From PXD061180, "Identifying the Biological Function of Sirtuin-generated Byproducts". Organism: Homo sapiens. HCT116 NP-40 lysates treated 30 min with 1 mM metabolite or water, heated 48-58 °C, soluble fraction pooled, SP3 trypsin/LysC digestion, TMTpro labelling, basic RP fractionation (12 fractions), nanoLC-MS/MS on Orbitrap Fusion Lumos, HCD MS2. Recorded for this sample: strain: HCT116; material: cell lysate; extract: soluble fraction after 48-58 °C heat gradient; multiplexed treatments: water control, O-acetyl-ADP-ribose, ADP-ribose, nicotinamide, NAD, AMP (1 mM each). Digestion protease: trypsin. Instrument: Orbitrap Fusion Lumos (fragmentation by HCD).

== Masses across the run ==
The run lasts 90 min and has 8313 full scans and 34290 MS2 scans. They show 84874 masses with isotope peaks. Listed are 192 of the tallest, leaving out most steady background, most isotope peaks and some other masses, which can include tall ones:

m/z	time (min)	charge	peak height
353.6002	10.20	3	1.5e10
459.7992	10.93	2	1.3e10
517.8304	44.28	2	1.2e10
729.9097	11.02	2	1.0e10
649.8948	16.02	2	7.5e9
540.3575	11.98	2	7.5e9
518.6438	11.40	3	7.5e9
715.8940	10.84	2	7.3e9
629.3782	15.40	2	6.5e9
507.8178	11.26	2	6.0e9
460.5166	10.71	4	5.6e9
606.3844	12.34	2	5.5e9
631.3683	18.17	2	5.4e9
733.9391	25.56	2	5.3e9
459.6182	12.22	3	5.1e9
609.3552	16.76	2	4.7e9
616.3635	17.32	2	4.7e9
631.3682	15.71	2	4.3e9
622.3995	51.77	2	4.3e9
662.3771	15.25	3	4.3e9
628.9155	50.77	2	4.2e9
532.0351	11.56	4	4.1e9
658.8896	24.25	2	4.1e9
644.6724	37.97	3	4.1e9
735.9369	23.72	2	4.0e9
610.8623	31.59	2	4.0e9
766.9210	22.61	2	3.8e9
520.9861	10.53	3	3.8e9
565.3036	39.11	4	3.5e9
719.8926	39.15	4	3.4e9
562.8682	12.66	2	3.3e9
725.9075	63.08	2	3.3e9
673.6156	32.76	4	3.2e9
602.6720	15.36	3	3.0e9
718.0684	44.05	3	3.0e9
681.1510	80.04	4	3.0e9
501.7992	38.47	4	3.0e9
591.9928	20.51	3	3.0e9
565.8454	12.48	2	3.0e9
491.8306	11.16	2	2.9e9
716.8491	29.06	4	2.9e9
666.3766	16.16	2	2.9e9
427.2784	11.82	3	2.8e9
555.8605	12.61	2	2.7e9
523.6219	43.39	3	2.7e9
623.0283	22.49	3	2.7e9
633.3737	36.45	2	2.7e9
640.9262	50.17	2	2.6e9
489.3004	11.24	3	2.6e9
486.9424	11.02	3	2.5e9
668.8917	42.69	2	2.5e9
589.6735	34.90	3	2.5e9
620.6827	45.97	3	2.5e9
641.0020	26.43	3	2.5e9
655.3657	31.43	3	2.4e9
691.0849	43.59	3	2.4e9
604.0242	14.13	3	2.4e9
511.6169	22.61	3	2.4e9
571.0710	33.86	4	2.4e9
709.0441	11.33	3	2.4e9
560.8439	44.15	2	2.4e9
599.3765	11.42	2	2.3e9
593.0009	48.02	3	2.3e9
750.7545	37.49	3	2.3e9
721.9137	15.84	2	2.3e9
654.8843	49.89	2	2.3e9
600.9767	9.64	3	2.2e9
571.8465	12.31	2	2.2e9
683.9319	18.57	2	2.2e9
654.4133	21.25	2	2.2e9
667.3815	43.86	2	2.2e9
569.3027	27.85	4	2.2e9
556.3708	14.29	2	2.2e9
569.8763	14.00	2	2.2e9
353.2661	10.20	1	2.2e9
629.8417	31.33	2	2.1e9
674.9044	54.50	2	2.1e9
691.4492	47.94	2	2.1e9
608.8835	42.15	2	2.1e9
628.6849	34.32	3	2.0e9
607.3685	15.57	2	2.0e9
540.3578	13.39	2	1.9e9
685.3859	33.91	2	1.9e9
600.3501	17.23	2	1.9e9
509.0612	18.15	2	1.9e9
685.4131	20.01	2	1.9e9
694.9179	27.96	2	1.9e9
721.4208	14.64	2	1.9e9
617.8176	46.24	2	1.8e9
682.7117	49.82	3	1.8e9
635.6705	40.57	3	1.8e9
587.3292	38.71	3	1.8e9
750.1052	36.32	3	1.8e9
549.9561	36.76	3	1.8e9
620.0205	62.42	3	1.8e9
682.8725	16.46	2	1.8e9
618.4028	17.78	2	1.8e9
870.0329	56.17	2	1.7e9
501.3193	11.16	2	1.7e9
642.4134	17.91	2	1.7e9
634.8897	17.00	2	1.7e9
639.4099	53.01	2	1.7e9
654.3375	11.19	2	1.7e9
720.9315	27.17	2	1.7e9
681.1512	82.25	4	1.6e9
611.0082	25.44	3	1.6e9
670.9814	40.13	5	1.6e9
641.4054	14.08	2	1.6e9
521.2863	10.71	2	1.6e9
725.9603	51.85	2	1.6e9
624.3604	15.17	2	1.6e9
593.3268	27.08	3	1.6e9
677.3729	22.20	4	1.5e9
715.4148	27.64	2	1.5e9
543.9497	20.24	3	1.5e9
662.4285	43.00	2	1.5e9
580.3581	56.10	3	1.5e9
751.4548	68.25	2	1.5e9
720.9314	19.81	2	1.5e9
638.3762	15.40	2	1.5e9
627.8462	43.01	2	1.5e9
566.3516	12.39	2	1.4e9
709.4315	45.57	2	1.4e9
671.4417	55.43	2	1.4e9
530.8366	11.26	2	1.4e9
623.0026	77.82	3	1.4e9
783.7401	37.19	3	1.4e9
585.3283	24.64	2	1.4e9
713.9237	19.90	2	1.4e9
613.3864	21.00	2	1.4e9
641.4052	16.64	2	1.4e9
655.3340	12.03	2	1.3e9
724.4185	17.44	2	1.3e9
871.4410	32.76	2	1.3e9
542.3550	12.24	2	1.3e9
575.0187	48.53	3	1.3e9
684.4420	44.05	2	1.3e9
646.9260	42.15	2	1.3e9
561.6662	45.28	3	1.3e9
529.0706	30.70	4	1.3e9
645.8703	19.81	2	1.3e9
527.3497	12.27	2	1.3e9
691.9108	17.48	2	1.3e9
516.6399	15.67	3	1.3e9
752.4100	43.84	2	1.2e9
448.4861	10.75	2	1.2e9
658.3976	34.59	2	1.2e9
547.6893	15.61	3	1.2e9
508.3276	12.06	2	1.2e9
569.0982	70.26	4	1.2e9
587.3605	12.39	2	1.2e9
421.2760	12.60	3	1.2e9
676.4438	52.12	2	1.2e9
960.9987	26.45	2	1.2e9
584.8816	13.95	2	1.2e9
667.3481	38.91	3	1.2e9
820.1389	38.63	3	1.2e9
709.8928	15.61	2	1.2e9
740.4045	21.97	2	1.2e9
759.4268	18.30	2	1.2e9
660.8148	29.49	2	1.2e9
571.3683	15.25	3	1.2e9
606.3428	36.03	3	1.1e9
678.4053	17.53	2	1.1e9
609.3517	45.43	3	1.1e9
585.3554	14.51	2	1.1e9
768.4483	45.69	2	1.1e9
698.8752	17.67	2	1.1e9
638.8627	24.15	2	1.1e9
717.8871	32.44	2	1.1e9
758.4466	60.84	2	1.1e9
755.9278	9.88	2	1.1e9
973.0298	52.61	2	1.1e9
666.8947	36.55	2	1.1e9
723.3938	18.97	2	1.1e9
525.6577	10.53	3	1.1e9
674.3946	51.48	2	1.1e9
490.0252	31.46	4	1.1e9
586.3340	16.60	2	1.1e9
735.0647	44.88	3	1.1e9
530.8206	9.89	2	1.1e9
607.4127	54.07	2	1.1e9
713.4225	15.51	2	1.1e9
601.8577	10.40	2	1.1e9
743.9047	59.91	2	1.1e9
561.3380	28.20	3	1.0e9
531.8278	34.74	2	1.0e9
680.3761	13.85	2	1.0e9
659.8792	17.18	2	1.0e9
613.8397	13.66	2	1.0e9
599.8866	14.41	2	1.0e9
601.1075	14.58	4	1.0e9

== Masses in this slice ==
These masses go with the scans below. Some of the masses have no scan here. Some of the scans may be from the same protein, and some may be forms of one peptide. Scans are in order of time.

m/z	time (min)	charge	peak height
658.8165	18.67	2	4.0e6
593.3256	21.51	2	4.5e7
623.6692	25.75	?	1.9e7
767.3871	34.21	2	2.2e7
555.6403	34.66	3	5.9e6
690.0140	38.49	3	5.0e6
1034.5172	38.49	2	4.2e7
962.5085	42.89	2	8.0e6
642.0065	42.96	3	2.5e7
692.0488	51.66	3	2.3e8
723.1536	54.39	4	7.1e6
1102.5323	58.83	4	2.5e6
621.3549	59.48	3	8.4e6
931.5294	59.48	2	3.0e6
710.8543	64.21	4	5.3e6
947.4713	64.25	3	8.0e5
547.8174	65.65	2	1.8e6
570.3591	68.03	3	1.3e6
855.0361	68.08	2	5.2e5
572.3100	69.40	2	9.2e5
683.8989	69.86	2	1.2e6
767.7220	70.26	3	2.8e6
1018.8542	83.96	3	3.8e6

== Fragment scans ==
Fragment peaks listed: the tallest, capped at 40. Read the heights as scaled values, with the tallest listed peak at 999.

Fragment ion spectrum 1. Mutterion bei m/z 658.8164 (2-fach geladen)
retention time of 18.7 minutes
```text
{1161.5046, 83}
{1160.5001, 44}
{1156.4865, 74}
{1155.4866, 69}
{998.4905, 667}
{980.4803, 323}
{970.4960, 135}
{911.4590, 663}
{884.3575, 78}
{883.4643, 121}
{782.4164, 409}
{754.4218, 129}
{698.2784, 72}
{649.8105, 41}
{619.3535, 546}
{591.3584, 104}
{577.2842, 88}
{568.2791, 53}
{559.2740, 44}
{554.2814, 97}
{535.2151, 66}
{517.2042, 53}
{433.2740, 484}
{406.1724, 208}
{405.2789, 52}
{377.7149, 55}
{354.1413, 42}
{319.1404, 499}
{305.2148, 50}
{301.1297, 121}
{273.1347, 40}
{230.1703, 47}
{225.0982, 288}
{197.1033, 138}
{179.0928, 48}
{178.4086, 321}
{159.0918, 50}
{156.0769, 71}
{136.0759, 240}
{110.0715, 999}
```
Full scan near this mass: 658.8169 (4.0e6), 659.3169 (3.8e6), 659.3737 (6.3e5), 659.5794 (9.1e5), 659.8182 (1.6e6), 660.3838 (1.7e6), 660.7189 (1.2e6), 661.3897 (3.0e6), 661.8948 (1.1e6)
Best hit: [TMTpro]-QWYESHY (confidence 99%)
From: Small ribosomal subunit protein eS8 (RPS8, P62241)
Fragment annotation: 110.0715 immonium H, 136.0759 immonium Y, 159.0918 immonium W, 197.1033 int. SH-CO, 225.0982 int. SH, 301.1297 y2-H2O+, 305.2148 tag ion, 319.1404 y2+, 354.1413 int. ESH, 405.2789 a1+, 406.1724 y3+, 433.2740 b1+, 517.2042 y4-H2O+, 535.2151 y4+, 559.2740 b6-H2O++, 568.2791 b6++, 591.3584 a2+, 619.3535 b2+, 649.8105 prec-H2O++, 698.2784 y5+, 754.4218 a3+, 782.4164 b3+, 883.4643 a4+, 884.3575 y6+, 911.4590 b4+, 970.4960 a5+, 980.4803 b5-H2O+, 998.4905 b5+

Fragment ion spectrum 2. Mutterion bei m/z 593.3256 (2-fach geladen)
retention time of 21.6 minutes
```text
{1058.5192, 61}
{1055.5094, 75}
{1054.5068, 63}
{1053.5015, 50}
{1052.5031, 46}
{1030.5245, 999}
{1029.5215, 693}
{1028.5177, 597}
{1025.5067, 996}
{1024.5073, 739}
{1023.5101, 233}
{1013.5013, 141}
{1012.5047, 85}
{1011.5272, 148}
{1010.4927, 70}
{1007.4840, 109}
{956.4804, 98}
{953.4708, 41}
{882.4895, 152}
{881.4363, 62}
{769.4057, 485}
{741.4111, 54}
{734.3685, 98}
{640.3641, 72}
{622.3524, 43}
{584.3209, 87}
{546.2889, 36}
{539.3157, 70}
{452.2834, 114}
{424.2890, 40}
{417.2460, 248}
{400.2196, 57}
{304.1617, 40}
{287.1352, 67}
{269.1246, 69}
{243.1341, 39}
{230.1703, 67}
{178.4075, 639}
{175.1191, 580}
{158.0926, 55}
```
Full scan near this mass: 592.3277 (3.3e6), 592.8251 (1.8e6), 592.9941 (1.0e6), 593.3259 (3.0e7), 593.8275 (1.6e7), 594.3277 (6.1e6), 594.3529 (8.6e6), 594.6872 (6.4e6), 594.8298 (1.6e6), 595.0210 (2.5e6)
Best hit: [TMTpro]-FSTELER (confidence 99%)
From: Switch-associated protein 70 (SWAP70, Q9UH65)
Fragment annotation: 158.0926 y1-NH3+, 175.1191 y1+, 287.1352 y2-NH3+, 304.1617 y2+, 400.2196 y3-NH3+, 417.2460 y3+, 424.2890 a1+, 452.2834 b1+, 539.3157 b2+, 546.2889 y4+, 584.3209 prec-H2O++, 622.3524 b3-H2O+, 640.3641 b3+, 734.3685 y6+, 741.4111 a4+, 769.4057 b4+, 882.4895 b5+, 1011.5272 b6+

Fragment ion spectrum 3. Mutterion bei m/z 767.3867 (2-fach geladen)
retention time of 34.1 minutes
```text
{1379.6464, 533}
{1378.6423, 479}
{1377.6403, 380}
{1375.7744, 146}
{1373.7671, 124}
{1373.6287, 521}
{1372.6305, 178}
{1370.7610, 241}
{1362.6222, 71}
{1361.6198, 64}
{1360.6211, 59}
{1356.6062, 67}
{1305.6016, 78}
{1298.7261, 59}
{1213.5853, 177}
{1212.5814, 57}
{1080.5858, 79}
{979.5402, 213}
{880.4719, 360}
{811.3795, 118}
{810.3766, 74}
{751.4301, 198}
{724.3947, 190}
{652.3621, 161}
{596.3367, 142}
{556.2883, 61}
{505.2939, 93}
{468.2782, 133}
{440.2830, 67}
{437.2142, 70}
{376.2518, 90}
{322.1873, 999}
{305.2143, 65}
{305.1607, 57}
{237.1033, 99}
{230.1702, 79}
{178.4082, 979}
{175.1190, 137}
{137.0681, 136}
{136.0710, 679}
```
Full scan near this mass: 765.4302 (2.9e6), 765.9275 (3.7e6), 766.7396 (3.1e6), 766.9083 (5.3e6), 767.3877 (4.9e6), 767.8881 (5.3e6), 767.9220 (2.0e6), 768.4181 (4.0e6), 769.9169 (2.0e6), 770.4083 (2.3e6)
Best hit: [TMTpro]-YQQPFEDFR (confidence 99%)
From: 1-phosphatidylinositol 4,5-bisphosphate phosphodiesterase gamma-1 (PLCG1, P19174)
Fragment annotation: 175.1190 y1+, 305.1607 y2-NH3+, 305.2143 tag ion, 322.1873 y2+, 437.2142 y3+, 440.2830 a1+, 468.2782 b1+, 596.3367 b2+, 724.3947 b3+, 810.3766 y6+, 1212.5814 b7+

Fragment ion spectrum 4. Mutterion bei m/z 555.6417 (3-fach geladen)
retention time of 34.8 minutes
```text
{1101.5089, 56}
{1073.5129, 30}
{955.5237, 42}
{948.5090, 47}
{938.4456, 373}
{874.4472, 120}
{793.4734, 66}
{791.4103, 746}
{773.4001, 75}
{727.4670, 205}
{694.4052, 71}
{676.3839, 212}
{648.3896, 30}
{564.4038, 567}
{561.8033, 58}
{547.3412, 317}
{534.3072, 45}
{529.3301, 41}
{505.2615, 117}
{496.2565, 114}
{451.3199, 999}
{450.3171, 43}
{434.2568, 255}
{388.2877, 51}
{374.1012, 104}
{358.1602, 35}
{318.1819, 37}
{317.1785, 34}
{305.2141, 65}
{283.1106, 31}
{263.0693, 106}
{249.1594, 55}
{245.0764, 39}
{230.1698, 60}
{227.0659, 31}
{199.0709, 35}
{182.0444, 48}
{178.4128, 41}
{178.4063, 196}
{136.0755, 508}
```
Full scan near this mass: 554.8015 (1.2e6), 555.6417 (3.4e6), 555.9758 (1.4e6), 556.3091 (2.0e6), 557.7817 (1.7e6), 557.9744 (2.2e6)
Best hit: [TMTpro]-ELEDM[Oxidation]YLK[TMTpro] (confidence 99%)
From: Switch-associated protein 70 (SWAP70, Q9UH65)
Fragment annotation: 136.0755 immonium Y, 227.0659 int. ED-H2O, 245.0764 int. ED, 263.0693 int. DM[Oxidation], 305.2141 tag ion, 358.1602 int. LED, 434.2568 b1+, 451.3199 y1+, 529.3301 b2-H2O+, 534.3072 prec-CH4SO+++, 547.3412 b2+, 564.4038 y2+, 648.3896 a3+, 676.3839 b3+, 727.4670 y3+, 773.4001 b4-H2O+, 791.4103 b4+, 874.4472 b5-CH4SO+, 938.4456 b5+, 1073.5129 a6+, 1101.5089 b6+

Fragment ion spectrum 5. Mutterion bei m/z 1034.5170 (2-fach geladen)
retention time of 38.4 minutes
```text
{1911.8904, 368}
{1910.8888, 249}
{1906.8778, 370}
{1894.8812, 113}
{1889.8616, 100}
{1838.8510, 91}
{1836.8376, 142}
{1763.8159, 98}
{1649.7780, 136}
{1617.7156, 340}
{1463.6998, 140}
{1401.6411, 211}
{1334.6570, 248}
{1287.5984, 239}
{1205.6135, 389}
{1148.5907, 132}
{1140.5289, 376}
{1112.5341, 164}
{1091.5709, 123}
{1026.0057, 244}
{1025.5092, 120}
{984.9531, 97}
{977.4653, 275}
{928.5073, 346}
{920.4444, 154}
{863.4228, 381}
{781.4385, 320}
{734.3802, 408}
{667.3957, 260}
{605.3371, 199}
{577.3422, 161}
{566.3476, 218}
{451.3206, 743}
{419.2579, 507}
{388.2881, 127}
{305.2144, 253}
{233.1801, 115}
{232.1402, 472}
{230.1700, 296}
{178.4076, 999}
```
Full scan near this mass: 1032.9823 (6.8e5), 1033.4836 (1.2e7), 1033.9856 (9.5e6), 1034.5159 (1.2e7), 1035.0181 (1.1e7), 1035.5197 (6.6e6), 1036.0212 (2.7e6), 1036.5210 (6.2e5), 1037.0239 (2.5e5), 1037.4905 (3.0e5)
Best hit: [TMTpro]-NWEEGGYFNTDK[TMTpro] (confidence 99%)
From: Fatty acid CoA ligase Acsl3 (ACSL3, O95573)
Fragment annotation: 305.2144 tag ion, 419.2579 b1+, 451.3206 y1+, 566.3476 y2+, 577.3422 a2+, 605.3371 b2+, 667.3957 y3+, 734.3802 b3+, 781.4385 y4+, 863.4228 b4+, 920.4444 b5+, 928.5073 y5+, 977.4653 b6+, 1025.5092 prec-H2O++, 1026.0057 prec-NH3++, 1091.5709 y6+, 1112.5341 a7+, 1140.5289 b7+, 1148.5907 y7+, 1205.6135 y8+, 1287.5984 b8+, 1334.6570 y9+, 1401.6411 b9+, 1463.6998 y10+, 1617.7156 b11+, 1649.7780 y11+

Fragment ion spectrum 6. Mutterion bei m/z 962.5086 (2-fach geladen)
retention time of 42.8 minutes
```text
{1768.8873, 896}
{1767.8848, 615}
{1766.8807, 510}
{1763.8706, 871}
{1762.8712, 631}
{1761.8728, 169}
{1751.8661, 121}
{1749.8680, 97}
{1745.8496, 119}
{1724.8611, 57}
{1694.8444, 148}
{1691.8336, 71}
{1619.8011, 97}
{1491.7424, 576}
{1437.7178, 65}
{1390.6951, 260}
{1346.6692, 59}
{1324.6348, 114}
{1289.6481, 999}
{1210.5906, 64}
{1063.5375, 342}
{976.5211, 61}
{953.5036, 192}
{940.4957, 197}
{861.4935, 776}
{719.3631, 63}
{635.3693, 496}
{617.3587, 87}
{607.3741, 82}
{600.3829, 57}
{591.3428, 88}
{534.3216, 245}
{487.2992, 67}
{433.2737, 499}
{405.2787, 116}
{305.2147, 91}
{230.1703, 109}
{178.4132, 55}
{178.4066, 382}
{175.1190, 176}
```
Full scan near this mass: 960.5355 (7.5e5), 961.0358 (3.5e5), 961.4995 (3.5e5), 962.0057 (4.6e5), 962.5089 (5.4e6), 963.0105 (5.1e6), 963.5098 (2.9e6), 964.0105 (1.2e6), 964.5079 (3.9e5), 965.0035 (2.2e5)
Best hit: [TMTpro]-QTTPESDFNLQALR (confidence 99%)
From: HAUS augmin-like complex subunit 6 (HAUS6, Q7Z4H7)
Fragment annotation: 175.1190 y1+, 305.2147 tag ion, 405.2787 a1+, 433.2737 b1+, 487.2992 y4+, 534.3216 b2+, 600.3829 y5+, 607.3741 a3+, 617.3587 b3-H2O+, 635.3693 b3+, 861.4935 y7+, 953.5036 prec-H2O++, 976.5211 y8+, 1210.5906 b8+, 1289.6481 y11+, 1324.6348 b9+, 1390.6951 y12+, 1437.7178 b10+, 1491.7424 y13+, 1619.8011 b12-NH3+

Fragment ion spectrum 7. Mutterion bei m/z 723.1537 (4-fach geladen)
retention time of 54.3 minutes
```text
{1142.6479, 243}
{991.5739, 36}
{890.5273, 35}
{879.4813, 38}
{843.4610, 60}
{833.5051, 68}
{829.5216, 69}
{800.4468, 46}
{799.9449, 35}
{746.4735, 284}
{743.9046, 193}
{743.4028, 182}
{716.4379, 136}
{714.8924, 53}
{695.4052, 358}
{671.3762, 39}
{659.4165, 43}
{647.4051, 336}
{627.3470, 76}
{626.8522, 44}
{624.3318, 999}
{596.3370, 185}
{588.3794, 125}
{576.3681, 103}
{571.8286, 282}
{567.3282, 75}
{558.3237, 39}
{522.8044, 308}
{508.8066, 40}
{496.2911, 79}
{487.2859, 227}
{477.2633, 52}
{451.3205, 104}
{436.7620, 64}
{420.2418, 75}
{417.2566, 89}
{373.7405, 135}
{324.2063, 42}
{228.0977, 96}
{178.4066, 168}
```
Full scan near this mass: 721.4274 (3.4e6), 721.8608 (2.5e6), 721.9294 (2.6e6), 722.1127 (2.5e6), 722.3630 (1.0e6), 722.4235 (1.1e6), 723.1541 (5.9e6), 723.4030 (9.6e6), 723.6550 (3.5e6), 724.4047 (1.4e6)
Best hit: [TMTpro]-SLAAVSGTAAASLGSAQPTDLGAHK[TMTpro] (confidence 99%)
From: Interferon regulatory factor 2-binding protein 2 (IRF2BP2, Q7Z5L9)
Fragment annotation: 451.3205 y1+, 571.8286 y8++, 576.3681 b3+, 588.3794 y2+, 626.8522 y9-H2O++, 627.3470 y9-NH3++, 647.4051 b4+, 659.4165 y3+, 671.3762 y10++, 714.8924 y11++, 716.4379 y4+, 743.4028 y12++, 743.9046 y12++ isotope, 746.4735 b5+, 799.9449 y13++, 800.4468 y13++ isotope, 829.5216 y5+, 833.5051 b6+, 843.4610 y14++, 890.5273 b7+, 991.5739 b8+, 1142.6479 y8+

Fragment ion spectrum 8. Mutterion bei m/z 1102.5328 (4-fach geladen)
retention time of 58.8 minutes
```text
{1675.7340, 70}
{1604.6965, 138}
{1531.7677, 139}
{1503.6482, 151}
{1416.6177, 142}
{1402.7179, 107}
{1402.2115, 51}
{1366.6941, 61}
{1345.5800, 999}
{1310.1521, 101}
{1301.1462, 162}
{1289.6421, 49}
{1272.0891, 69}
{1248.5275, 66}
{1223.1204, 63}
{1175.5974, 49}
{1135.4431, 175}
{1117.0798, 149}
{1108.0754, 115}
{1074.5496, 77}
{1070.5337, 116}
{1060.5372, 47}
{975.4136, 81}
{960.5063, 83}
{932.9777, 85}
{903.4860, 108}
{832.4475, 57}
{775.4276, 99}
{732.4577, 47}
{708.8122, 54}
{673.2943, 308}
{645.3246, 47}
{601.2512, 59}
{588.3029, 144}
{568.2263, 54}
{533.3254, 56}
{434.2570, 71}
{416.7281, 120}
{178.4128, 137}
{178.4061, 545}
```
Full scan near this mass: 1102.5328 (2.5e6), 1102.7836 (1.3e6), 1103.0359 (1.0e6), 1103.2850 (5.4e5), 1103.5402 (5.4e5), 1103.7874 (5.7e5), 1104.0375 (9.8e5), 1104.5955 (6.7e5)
Best hit: [TMTpro]-EVGGQGAGNTGGLEPVHPASLPDSSLATSAPLC[Carbamidomethyl]C[Carbamidomethyl]TLC[Carbamidomethyl]HER (confidence 99%)
From: Interferon regulatory factor 2-binding protein 2 (IRF2BP2, Q7Z5L9)
Fragment annotation: 434.2570 b1+, 533.3254 b2+, 568.2263 y8++, 601.2512 y4+, 673.2943 y10++, 708.8122 y11++, 775.4276 b5+, 832.4475 b6+, 903.4860 b7+, 932.9777 b17++, 960.5063 b8+, 975.4136 y7+, 1060.5372 b20++, 1074.5496 b9+, 1108.0754 b21-H2O++, 1117.0798 b21++, 1135.4431 y8+, 1175.5974 b10+, 1223.1204 b23++, 1248.5275 y9+, 1272.0891 y23++, 1289.6421 b12+, 1301.1462 b25-H2O++, 1310.1521 b25++, 1345.5800 y10+, 1366.6941 b26++, 1402.2115 b27++, 1402.7179 b13+, 1416.6177 y11+, 1503.6482 y12+, 1531.7677 b14+, 1604.6965 y13+, 1675.7340 y14+

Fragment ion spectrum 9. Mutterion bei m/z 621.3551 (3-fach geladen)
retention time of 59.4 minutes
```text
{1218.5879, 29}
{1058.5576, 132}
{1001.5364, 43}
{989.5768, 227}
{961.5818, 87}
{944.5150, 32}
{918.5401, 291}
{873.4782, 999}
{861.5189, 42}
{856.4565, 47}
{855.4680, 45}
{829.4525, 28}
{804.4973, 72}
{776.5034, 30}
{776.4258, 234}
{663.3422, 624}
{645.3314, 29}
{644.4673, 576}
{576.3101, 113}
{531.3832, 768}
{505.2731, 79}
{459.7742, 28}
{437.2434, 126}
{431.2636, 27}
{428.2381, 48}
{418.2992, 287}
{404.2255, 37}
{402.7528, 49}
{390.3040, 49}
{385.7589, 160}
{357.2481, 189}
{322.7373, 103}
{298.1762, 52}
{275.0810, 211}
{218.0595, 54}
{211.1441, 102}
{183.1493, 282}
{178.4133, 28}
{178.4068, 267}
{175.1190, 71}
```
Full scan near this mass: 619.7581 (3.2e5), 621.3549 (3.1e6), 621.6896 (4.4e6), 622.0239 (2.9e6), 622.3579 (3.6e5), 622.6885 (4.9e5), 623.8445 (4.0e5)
Best hit: [TMTpro]-LLLC[Carbamidomethyl]GGAPLSATTQR (confidence 99%)
From: Fatty acid CoA ligase Acsl3 (ACSL3, O95573)
Fragment annotation: 175.1190 y1+, 183.1493 int. PL-CO, 211.1441 int. PL, 218.0595 int. C[Carbamidomethyl]G, 275.0810 int. C[Carbamidomethyl]GG, 298.1762 int. PLS, 390.3040 a1+, 404.2255 y3+, 418.2992 b1+, 428.2381 y8-H2O++, 437.2434 y8++, 505.2731 y4+, 531.3832 b2+, 576.3101 y5+, 644.4673 b3+, 645.3314 y6-H2O+, 663.3422 y6+, 776.4258 y7+, 776.5034 a4+, 804.4973 b4+, 855.4680 y8-H2O+, 856.4565 y8-NH3+, 861.5189 b5+, 873.4782 y8+, 918.5401 b6+, 944.5150 y9+, 961.5818 a7+, 989.5768 b7+, 1001.5364 y10+, 1058.5576 y11+, 1218.5879 y12+

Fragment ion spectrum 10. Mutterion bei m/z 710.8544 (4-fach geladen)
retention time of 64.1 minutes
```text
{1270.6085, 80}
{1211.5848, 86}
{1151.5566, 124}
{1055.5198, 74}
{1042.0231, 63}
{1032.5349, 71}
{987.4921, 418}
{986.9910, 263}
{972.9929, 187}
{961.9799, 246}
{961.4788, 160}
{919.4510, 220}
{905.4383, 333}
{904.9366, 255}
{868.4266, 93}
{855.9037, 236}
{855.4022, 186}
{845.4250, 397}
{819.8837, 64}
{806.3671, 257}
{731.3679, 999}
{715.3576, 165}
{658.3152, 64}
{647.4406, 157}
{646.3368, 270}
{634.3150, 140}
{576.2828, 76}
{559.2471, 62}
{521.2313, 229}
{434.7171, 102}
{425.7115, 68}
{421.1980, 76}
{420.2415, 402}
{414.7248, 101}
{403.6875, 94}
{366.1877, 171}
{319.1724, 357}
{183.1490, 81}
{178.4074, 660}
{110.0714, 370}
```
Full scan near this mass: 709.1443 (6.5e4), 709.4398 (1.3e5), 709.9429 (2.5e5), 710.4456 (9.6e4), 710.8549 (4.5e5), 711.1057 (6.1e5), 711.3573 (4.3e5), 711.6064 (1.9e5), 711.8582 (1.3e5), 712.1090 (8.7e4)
Best hit: [TMTpro]-DPEC[Carbamidomethyl]LLVATDRDPWHPLSDGSR (confidence 99%)
From: Chronophin (PDXP, Q96GD0)
Fragment annotation: 110.0714 immonium H, 319.1724 y3+, 366.1877 y7++, 420.2415 b1+, 421.1980 int. PWH, 425.7115 y8-H2O++, 434.7171 y8++, 521.2313 y5+, 576.2828 y10++, 634.3150 y6+, 646.3368 b3+, 731.3679 y7+, 806.3671 b4+, 819.8837 y14++, 845.4250 b12++, 855.4022 y15++, 855.9037 y15++ isotope, 868.4266 y8+, 904.9366 y16++, 905.4383 y16++ isotope, 919.4510 b5+, 961.4788 y17++, 961.9799 y17++ isotope, 986.9910 b14++, 987.4921 b14++ isotope, 1032.5349 b6+, 1055.5198 b15++, 1151.5566 y10+

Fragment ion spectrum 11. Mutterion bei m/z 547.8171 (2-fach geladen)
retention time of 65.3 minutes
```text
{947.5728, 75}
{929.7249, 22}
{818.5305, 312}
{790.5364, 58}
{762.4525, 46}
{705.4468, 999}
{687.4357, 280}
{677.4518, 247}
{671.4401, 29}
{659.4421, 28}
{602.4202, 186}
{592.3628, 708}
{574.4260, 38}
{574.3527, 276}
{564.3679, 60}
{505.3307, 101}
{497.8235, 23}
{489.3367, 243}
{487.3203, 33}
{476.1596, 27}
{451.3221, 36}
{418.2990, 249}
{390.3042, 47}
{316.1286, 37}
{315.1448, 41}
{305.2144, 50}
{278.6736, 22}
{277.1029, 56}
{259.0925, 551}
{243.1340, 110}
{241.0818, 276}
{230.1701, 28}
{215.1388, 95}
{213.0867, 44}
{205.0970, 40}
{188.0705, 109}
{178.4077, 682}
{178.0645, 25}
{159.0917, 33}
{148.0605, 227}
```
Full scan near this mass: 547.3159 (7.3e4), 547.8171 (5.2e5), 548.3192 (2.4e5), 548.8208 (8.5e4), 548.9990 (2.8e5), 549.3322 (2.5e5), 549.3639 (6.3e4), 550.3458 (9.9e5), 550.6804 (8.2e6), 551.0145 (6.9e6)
Best hit: [TMTpro]-ISSLLEE (confidence 90%) / [TMTpro]-LSSILEE (confidence 10%)
From: Small ribosomal subunit protein eS8 (RPS8, P62241) (or a close relative)
Fragment annotation for the first candidate: 148.0605 y1+, 215.1388 int. LE-CO, 243.1340 int. LE, 259.0925 y2-H2O+, 277.1029 y2+, 305.2144 tag ion, 390.3042 a1+, 418.2990 b1+, 487.3203 b2-H2O+, 505.3307 b2+, 564.3679 a3+, 574.3527 b3-H2O+, 592.3628 b3+, 677.4518 a4+, 687.4357 b4-H2O+, 705.4468 b4+, 790.5364 a5+, 818.5305 b5+, 947.5728 b6+

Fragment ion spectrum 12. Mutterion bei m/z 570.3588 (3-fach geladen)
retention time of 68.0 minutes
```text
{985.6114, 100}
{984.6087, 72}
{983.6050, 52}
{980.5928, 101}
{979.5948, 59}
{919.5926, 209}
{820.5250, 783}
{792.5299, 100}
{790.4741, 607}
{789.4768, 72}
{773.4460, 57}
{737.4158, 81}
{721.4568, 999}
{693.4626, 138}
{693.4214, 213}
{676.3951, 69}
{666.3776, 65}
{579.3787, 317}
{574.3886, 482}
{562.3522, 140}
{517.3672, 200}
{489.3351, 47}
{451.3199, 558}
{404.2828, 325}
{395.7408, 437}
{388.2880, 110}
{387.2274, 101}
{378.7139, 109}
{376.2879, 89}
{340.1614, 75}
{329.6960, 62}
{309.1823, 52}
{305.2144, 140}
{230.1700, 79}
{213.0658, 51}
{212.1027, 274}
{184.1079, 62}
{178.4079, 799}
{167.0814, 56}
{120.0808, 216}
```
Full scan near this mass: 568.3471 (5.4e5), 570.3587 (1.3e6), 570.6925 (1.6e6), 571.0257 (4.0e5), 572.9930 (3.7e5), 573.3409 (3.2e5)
Best hit: [TMTpro]-VIGFVVPNQK[TMTpro] (confidence 99%)
From: Fatty acid CoA ligase Acsl3 (ACSL3, O95573)
Fragment annotation: 120.0808 immonium F, 184.1079 int. PN-CO, 212.1027 int. PN, 305.2144 tag ion, 340.1614 int. PNQ, 376.2879 a1+, 387.2274 y4-NH3++, 395.7408 y4++, 404.2828 b1+, 451.3199 y1+, 517.3672 b2+, 562.3522 y2-NH3+, 574.3886 b3+, 579.3787 y2+, 676.3951 y3-NH3+, 693.4214 y3+, 693.4626 a4+, 721.4568 b4+, 773.4460 y4-NH3+, 790.4741 y4+, 792.5299 a5+, 820.5250 b5+, 919.5926 b6+

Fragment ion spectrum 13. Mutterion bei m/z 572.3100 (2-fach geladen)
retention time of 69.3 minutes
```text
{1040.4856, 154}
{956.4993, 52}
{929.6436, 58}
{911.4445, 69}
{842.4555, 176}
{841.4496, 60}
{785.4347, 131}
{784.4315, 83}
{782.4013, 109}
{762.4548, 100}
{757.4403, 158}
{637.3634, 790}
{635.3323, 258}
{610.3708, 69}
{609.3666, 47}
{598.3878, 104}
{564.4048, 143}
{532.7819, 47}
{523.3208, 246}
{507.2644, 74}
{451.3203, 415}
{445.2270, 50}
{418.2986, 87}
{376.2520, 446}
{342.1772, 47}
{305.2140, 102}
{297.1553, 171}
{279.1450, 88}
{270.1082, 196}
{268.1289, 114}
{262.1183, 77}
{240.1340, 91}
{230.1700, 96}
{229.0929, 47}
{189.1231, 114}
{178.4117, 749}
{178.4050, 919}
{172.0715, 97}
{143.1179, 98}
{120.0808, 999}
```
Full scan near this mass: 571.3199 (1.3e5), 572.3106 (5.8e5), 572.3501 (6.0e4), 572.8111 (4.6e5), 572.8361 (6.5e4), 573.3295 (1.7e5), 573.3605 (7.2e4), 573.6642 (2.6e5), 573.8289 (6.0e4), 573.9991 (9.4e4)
Best hit: [TMTpro]-AFNFGNGL (confidence 99%)
From: Fatty acid CoA ligase Acsl3 (ACSL3, O95573)
Fragment annotation: 120.0808 immonium F, 189.1231 y2+, 229.0929 int. GNG, 305.2140 tag ion, 342.1772 y4-H2O+, 376.2520 b1+, 523.3208 b2+, 609.3666 a3+, 637.3634 b3+, 784.4315 b4+, 841.4496 b5+

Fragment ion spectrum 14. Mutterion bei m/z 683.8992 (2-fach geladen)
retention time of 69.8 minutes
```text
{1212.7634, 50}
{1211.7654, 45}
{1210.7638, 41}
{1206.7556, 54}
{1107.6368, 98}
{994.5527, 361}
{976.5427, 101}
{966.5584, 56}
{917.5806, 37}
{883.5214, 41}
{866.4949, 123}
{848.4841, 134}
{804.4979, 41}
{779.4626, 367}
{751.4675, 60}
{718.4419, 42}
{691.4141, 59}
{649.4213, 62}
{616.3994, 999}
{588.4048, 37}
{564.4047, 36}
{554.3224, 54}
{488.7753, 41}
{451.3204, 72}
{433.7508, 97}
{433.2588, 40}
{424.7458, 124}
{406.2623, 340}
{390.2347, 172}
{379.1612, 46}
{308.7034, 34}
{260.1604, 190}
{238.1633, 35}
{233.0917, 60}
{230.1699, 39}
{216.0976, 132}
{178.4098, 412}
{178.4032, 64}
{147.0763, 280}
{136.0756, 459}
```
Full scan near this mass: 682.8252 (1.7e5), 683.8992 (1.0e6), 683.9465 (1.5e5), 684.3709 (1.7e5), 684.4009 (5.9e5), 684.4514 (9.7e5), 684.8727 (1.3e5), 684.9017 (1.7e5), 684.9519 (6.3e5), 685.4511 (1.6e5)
Best hit: [TMTpro]-TPLYSQLLQ (confidence 99%)
From: Mediator of RNA polymerase II transcription subunit 27 (MED27, Q6P2C8)
Fragment annotation: 136.0756 immonium Y, 147.0763 y1+, 216.0976 int. SQ, 260.1604 y2+, 379.1612 int. YSQ, 406.2623 b1+, 588.4048 a3+, 616.3994 b3+, 751.4675 a4+, 779.4626 b4+, 848.4841 b5-H2O+, 866.4949 b5+, 966.5584 a6+, 976.5427 b6-H2O+, 994.5527 b6+, 1107.6368 b7+

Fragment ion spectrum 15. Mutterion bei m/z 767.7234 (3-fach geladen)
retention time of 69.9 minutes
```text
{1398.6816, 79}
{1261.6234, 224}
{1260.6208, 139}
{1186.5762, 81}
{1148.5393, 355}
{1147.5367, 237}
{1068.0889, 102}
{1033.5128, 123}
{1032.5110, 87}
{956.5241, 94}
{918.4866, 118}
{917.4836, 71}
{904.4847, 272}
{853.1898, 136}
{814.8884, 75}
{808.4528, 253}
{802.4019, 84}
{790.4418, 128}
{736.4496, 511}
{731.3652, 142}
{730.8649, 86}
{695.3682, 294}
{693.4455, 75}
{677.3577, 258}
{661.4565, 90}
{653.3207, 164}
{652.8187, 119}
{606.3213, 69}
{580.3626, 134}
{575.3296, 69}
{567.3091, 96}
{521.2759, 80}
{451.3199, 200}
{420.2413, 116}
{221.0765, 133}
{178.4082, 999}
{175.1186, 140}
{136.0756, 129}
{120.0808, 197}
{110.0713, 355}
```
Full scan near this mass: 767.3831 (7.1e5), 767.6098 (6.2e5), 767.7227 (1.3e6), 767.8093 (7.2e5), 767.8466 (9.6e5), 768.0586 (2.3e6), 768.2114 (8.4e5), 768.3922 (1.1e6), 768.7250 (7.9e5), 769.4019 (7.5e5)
Best hit: [TMTpro]-DWALNHLDDNEVWITR (confidence 99%)
From: Actin-related protein 5 (ACTR5, Q9H9F9)
Fragment annotation: 110.0713 immonium H, 175.1186 y1+, 420.2413 b1+, 521.2759 b6++, 575.3296 y4+, 606.3213 b2+, 677.3577 b3+, 790.4418 b4+, 904.4847 b5+, 917.4836 y7+, 1032.5110 y8+, 1147.5367 y9+, 1260.6208 y10+

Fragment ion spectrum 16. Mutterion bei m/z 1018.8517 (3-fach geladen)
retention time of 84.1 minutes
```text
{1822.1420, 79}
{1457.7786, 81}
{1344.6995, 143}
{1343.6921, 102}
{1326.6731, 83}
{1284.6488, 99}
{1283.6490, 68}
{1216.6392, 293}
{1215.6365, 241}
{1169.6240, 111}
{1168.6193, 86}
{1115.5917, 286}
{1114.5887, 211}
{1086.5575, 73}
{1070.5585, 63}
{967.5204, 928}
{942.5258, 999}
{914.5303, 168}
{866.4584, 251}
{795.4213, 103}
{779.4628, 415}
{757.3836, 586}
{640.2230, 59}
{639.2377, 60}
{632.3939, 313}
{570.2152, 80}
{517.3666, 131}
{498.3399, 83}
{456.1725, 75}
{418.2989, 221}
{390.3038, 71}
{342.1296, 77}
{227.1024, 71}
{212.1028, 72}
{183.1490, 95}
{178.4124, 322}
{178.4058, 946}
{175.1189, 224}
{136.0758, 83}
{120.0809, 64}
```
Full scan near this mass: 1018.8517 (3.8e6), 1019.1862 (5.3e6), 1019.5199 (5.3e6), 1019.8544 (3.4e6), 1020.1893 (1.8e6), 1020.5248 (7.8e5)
Best hit: [TMTpro]-IVDFYPEDNNSLQTFPIPAAEVDR (confidence 99%)
From: Nuclear receptor 2C2-associated protein (NR2C2AP, Q86WQ0)
Fragment annotation: 120.0809 immonium F, 136.0758 immonium Y, 175.1189 y1+, 227.1024 int. PE, 342.1296 int. PED, 390.3038 a1+, 418.2989 b1+, 456.1725 int. PEDN, 517.3666 b2+, 570.2152 int. PEDNN, 632.3939 b3+, 757.3836 y7+, 779.4628 b4+, 914.5303 a5+, 942.5258 b5+, 967.5204 y9+, 1114.5887 y10+, 1115.5917 y10+ isotope, 1168.6193 b7+, 1169.6240 b7+ isotope, 1215.6365 y11+, 1216.6392 y11+ isotope, 1283.6490 b8+, 1284.6488 b8+ isotope, 1326.6731 y12-NH3+, 1343.6921 y12+, 1344.6995 y12+ isotope

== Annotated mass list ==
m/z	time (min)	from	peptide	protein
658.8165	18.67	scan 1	[TMTpro]-QWYESHY	RPS8
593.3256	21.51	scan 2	[TMTpro]-FSTELER	SWAP70
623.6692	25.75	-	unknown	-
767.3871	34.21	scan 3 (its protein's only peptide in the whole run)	[TMTpro]-YQQPFEDFR	PLCG1 (rests on one peptide)
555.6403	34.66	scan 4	[TMTpro]-ELEDM[Oxidation]YLK[TMTpro]	SWAP70
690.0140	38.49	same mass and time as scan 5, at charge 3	[TMTpro]-NWEEGGYFNTDK[TMTpro]	ACSL3
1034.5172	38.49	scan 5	[TMTpro]-NWEEGGYFNTDK[TMTpro]	ACSL3
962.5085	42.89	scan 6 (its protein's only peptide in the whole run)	[TMTpro]-QTTPESDFNLQALR	HAUS6 (rests on one peptide)
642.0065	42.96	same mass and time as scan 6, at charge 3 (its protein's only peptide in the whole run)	[TMTpro]-QTTPESDFNLQALR	HAUS6 (rests on one peptide)
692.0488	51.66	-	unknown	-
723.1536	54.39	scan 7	[TMTpro]-SLAAVSGTAAASLGSAQPTDLGAHK[TMTpro]	IRF2BP2
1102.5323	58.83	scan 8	[TMTpro]-EVGGQGAGNTGGLEPVHPASLPDSSLATSAPLC[Carbamidomethyl]C[Carbamidomethyl]TLC[Carbamidomethyl]HER	IRF2BP2
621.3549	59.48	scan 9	[TMTpro]-LLLC[Carbamidomethyl]GGAPLSATTQR	ACSL3
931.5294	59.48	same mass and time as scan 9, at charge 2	[TMTpro]-LLLC[Carbamidomethyl]GGAPLSATTQR	ACSL3
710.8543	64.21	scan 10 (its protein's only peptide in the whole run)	[TMTpro]-DPEC[Carbamidomethyl]LLVATDRDPWHPLSDGSR	PDXP (rests on one peptide)
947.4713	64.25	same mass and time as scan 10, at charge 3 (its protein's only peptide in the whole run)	[TMTpro]-DPEC[Carbamidomethyl]LLVATDRDPWHPLSDGSR	PDXP (rests on one peptide)
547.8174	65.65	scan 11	[TMTpro]-ISSLLEE	RPS8 (or a close relative)
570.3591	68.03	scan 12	[TMTpro]-VIGFVVPNQK[TMTpro]	ACSL3
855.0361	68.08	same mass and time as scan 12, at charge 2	[TMTpro]-VIGFVVPNQK[TMTpro]	ACSL3
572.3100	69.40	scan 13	[TMTpro]-AFNFGNGL	ACSL3
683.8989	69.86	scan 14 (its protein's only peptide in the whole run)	[TMTpro]-TPLYSQLLQ	MED27 (rests on one peptide)
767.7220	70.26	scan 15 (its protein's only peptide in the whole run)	[TMTpro]-DWALNHLDDNEVWITR	ACTR5 (rests on one peptide)
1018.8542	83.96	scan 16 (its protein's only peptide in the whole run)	[TMTpro]-IVDFYPEDNNSLQTFPIPAAEVDR	NR2C2AP (rests on one peptide)

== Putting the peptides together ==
- Scans 1 and 11: 2 peptides of Small ribosomal subunit protein eS8 (RPS8, P62241). These scans cover residues 111-117 and 158-164 of its 208 residues. 1 of the peptides could also come from a close relative.
- Scans 2 and 4: 2 peptides of Switch-associated protein 70 (SWAP70, Q9UH65). These scans cover residues 387-393 and 421-428 of its 585 residues.
- Scans 5, 9, 12 and 13: 4 peptides of Fatty acid CoA ligase Acsl3 (ACSL3, O95573). These scans cover residues 144-151, 447-461, 510-521 and 621-630 of its 720 residues.
- Scans 7 and 8: 2 peptides of Interferon regulatory factor 2-binding protein 2 (IRF2BP2, Q7Z5L9). These scans cover residues 212-236 and 473-512 of its 587 residues.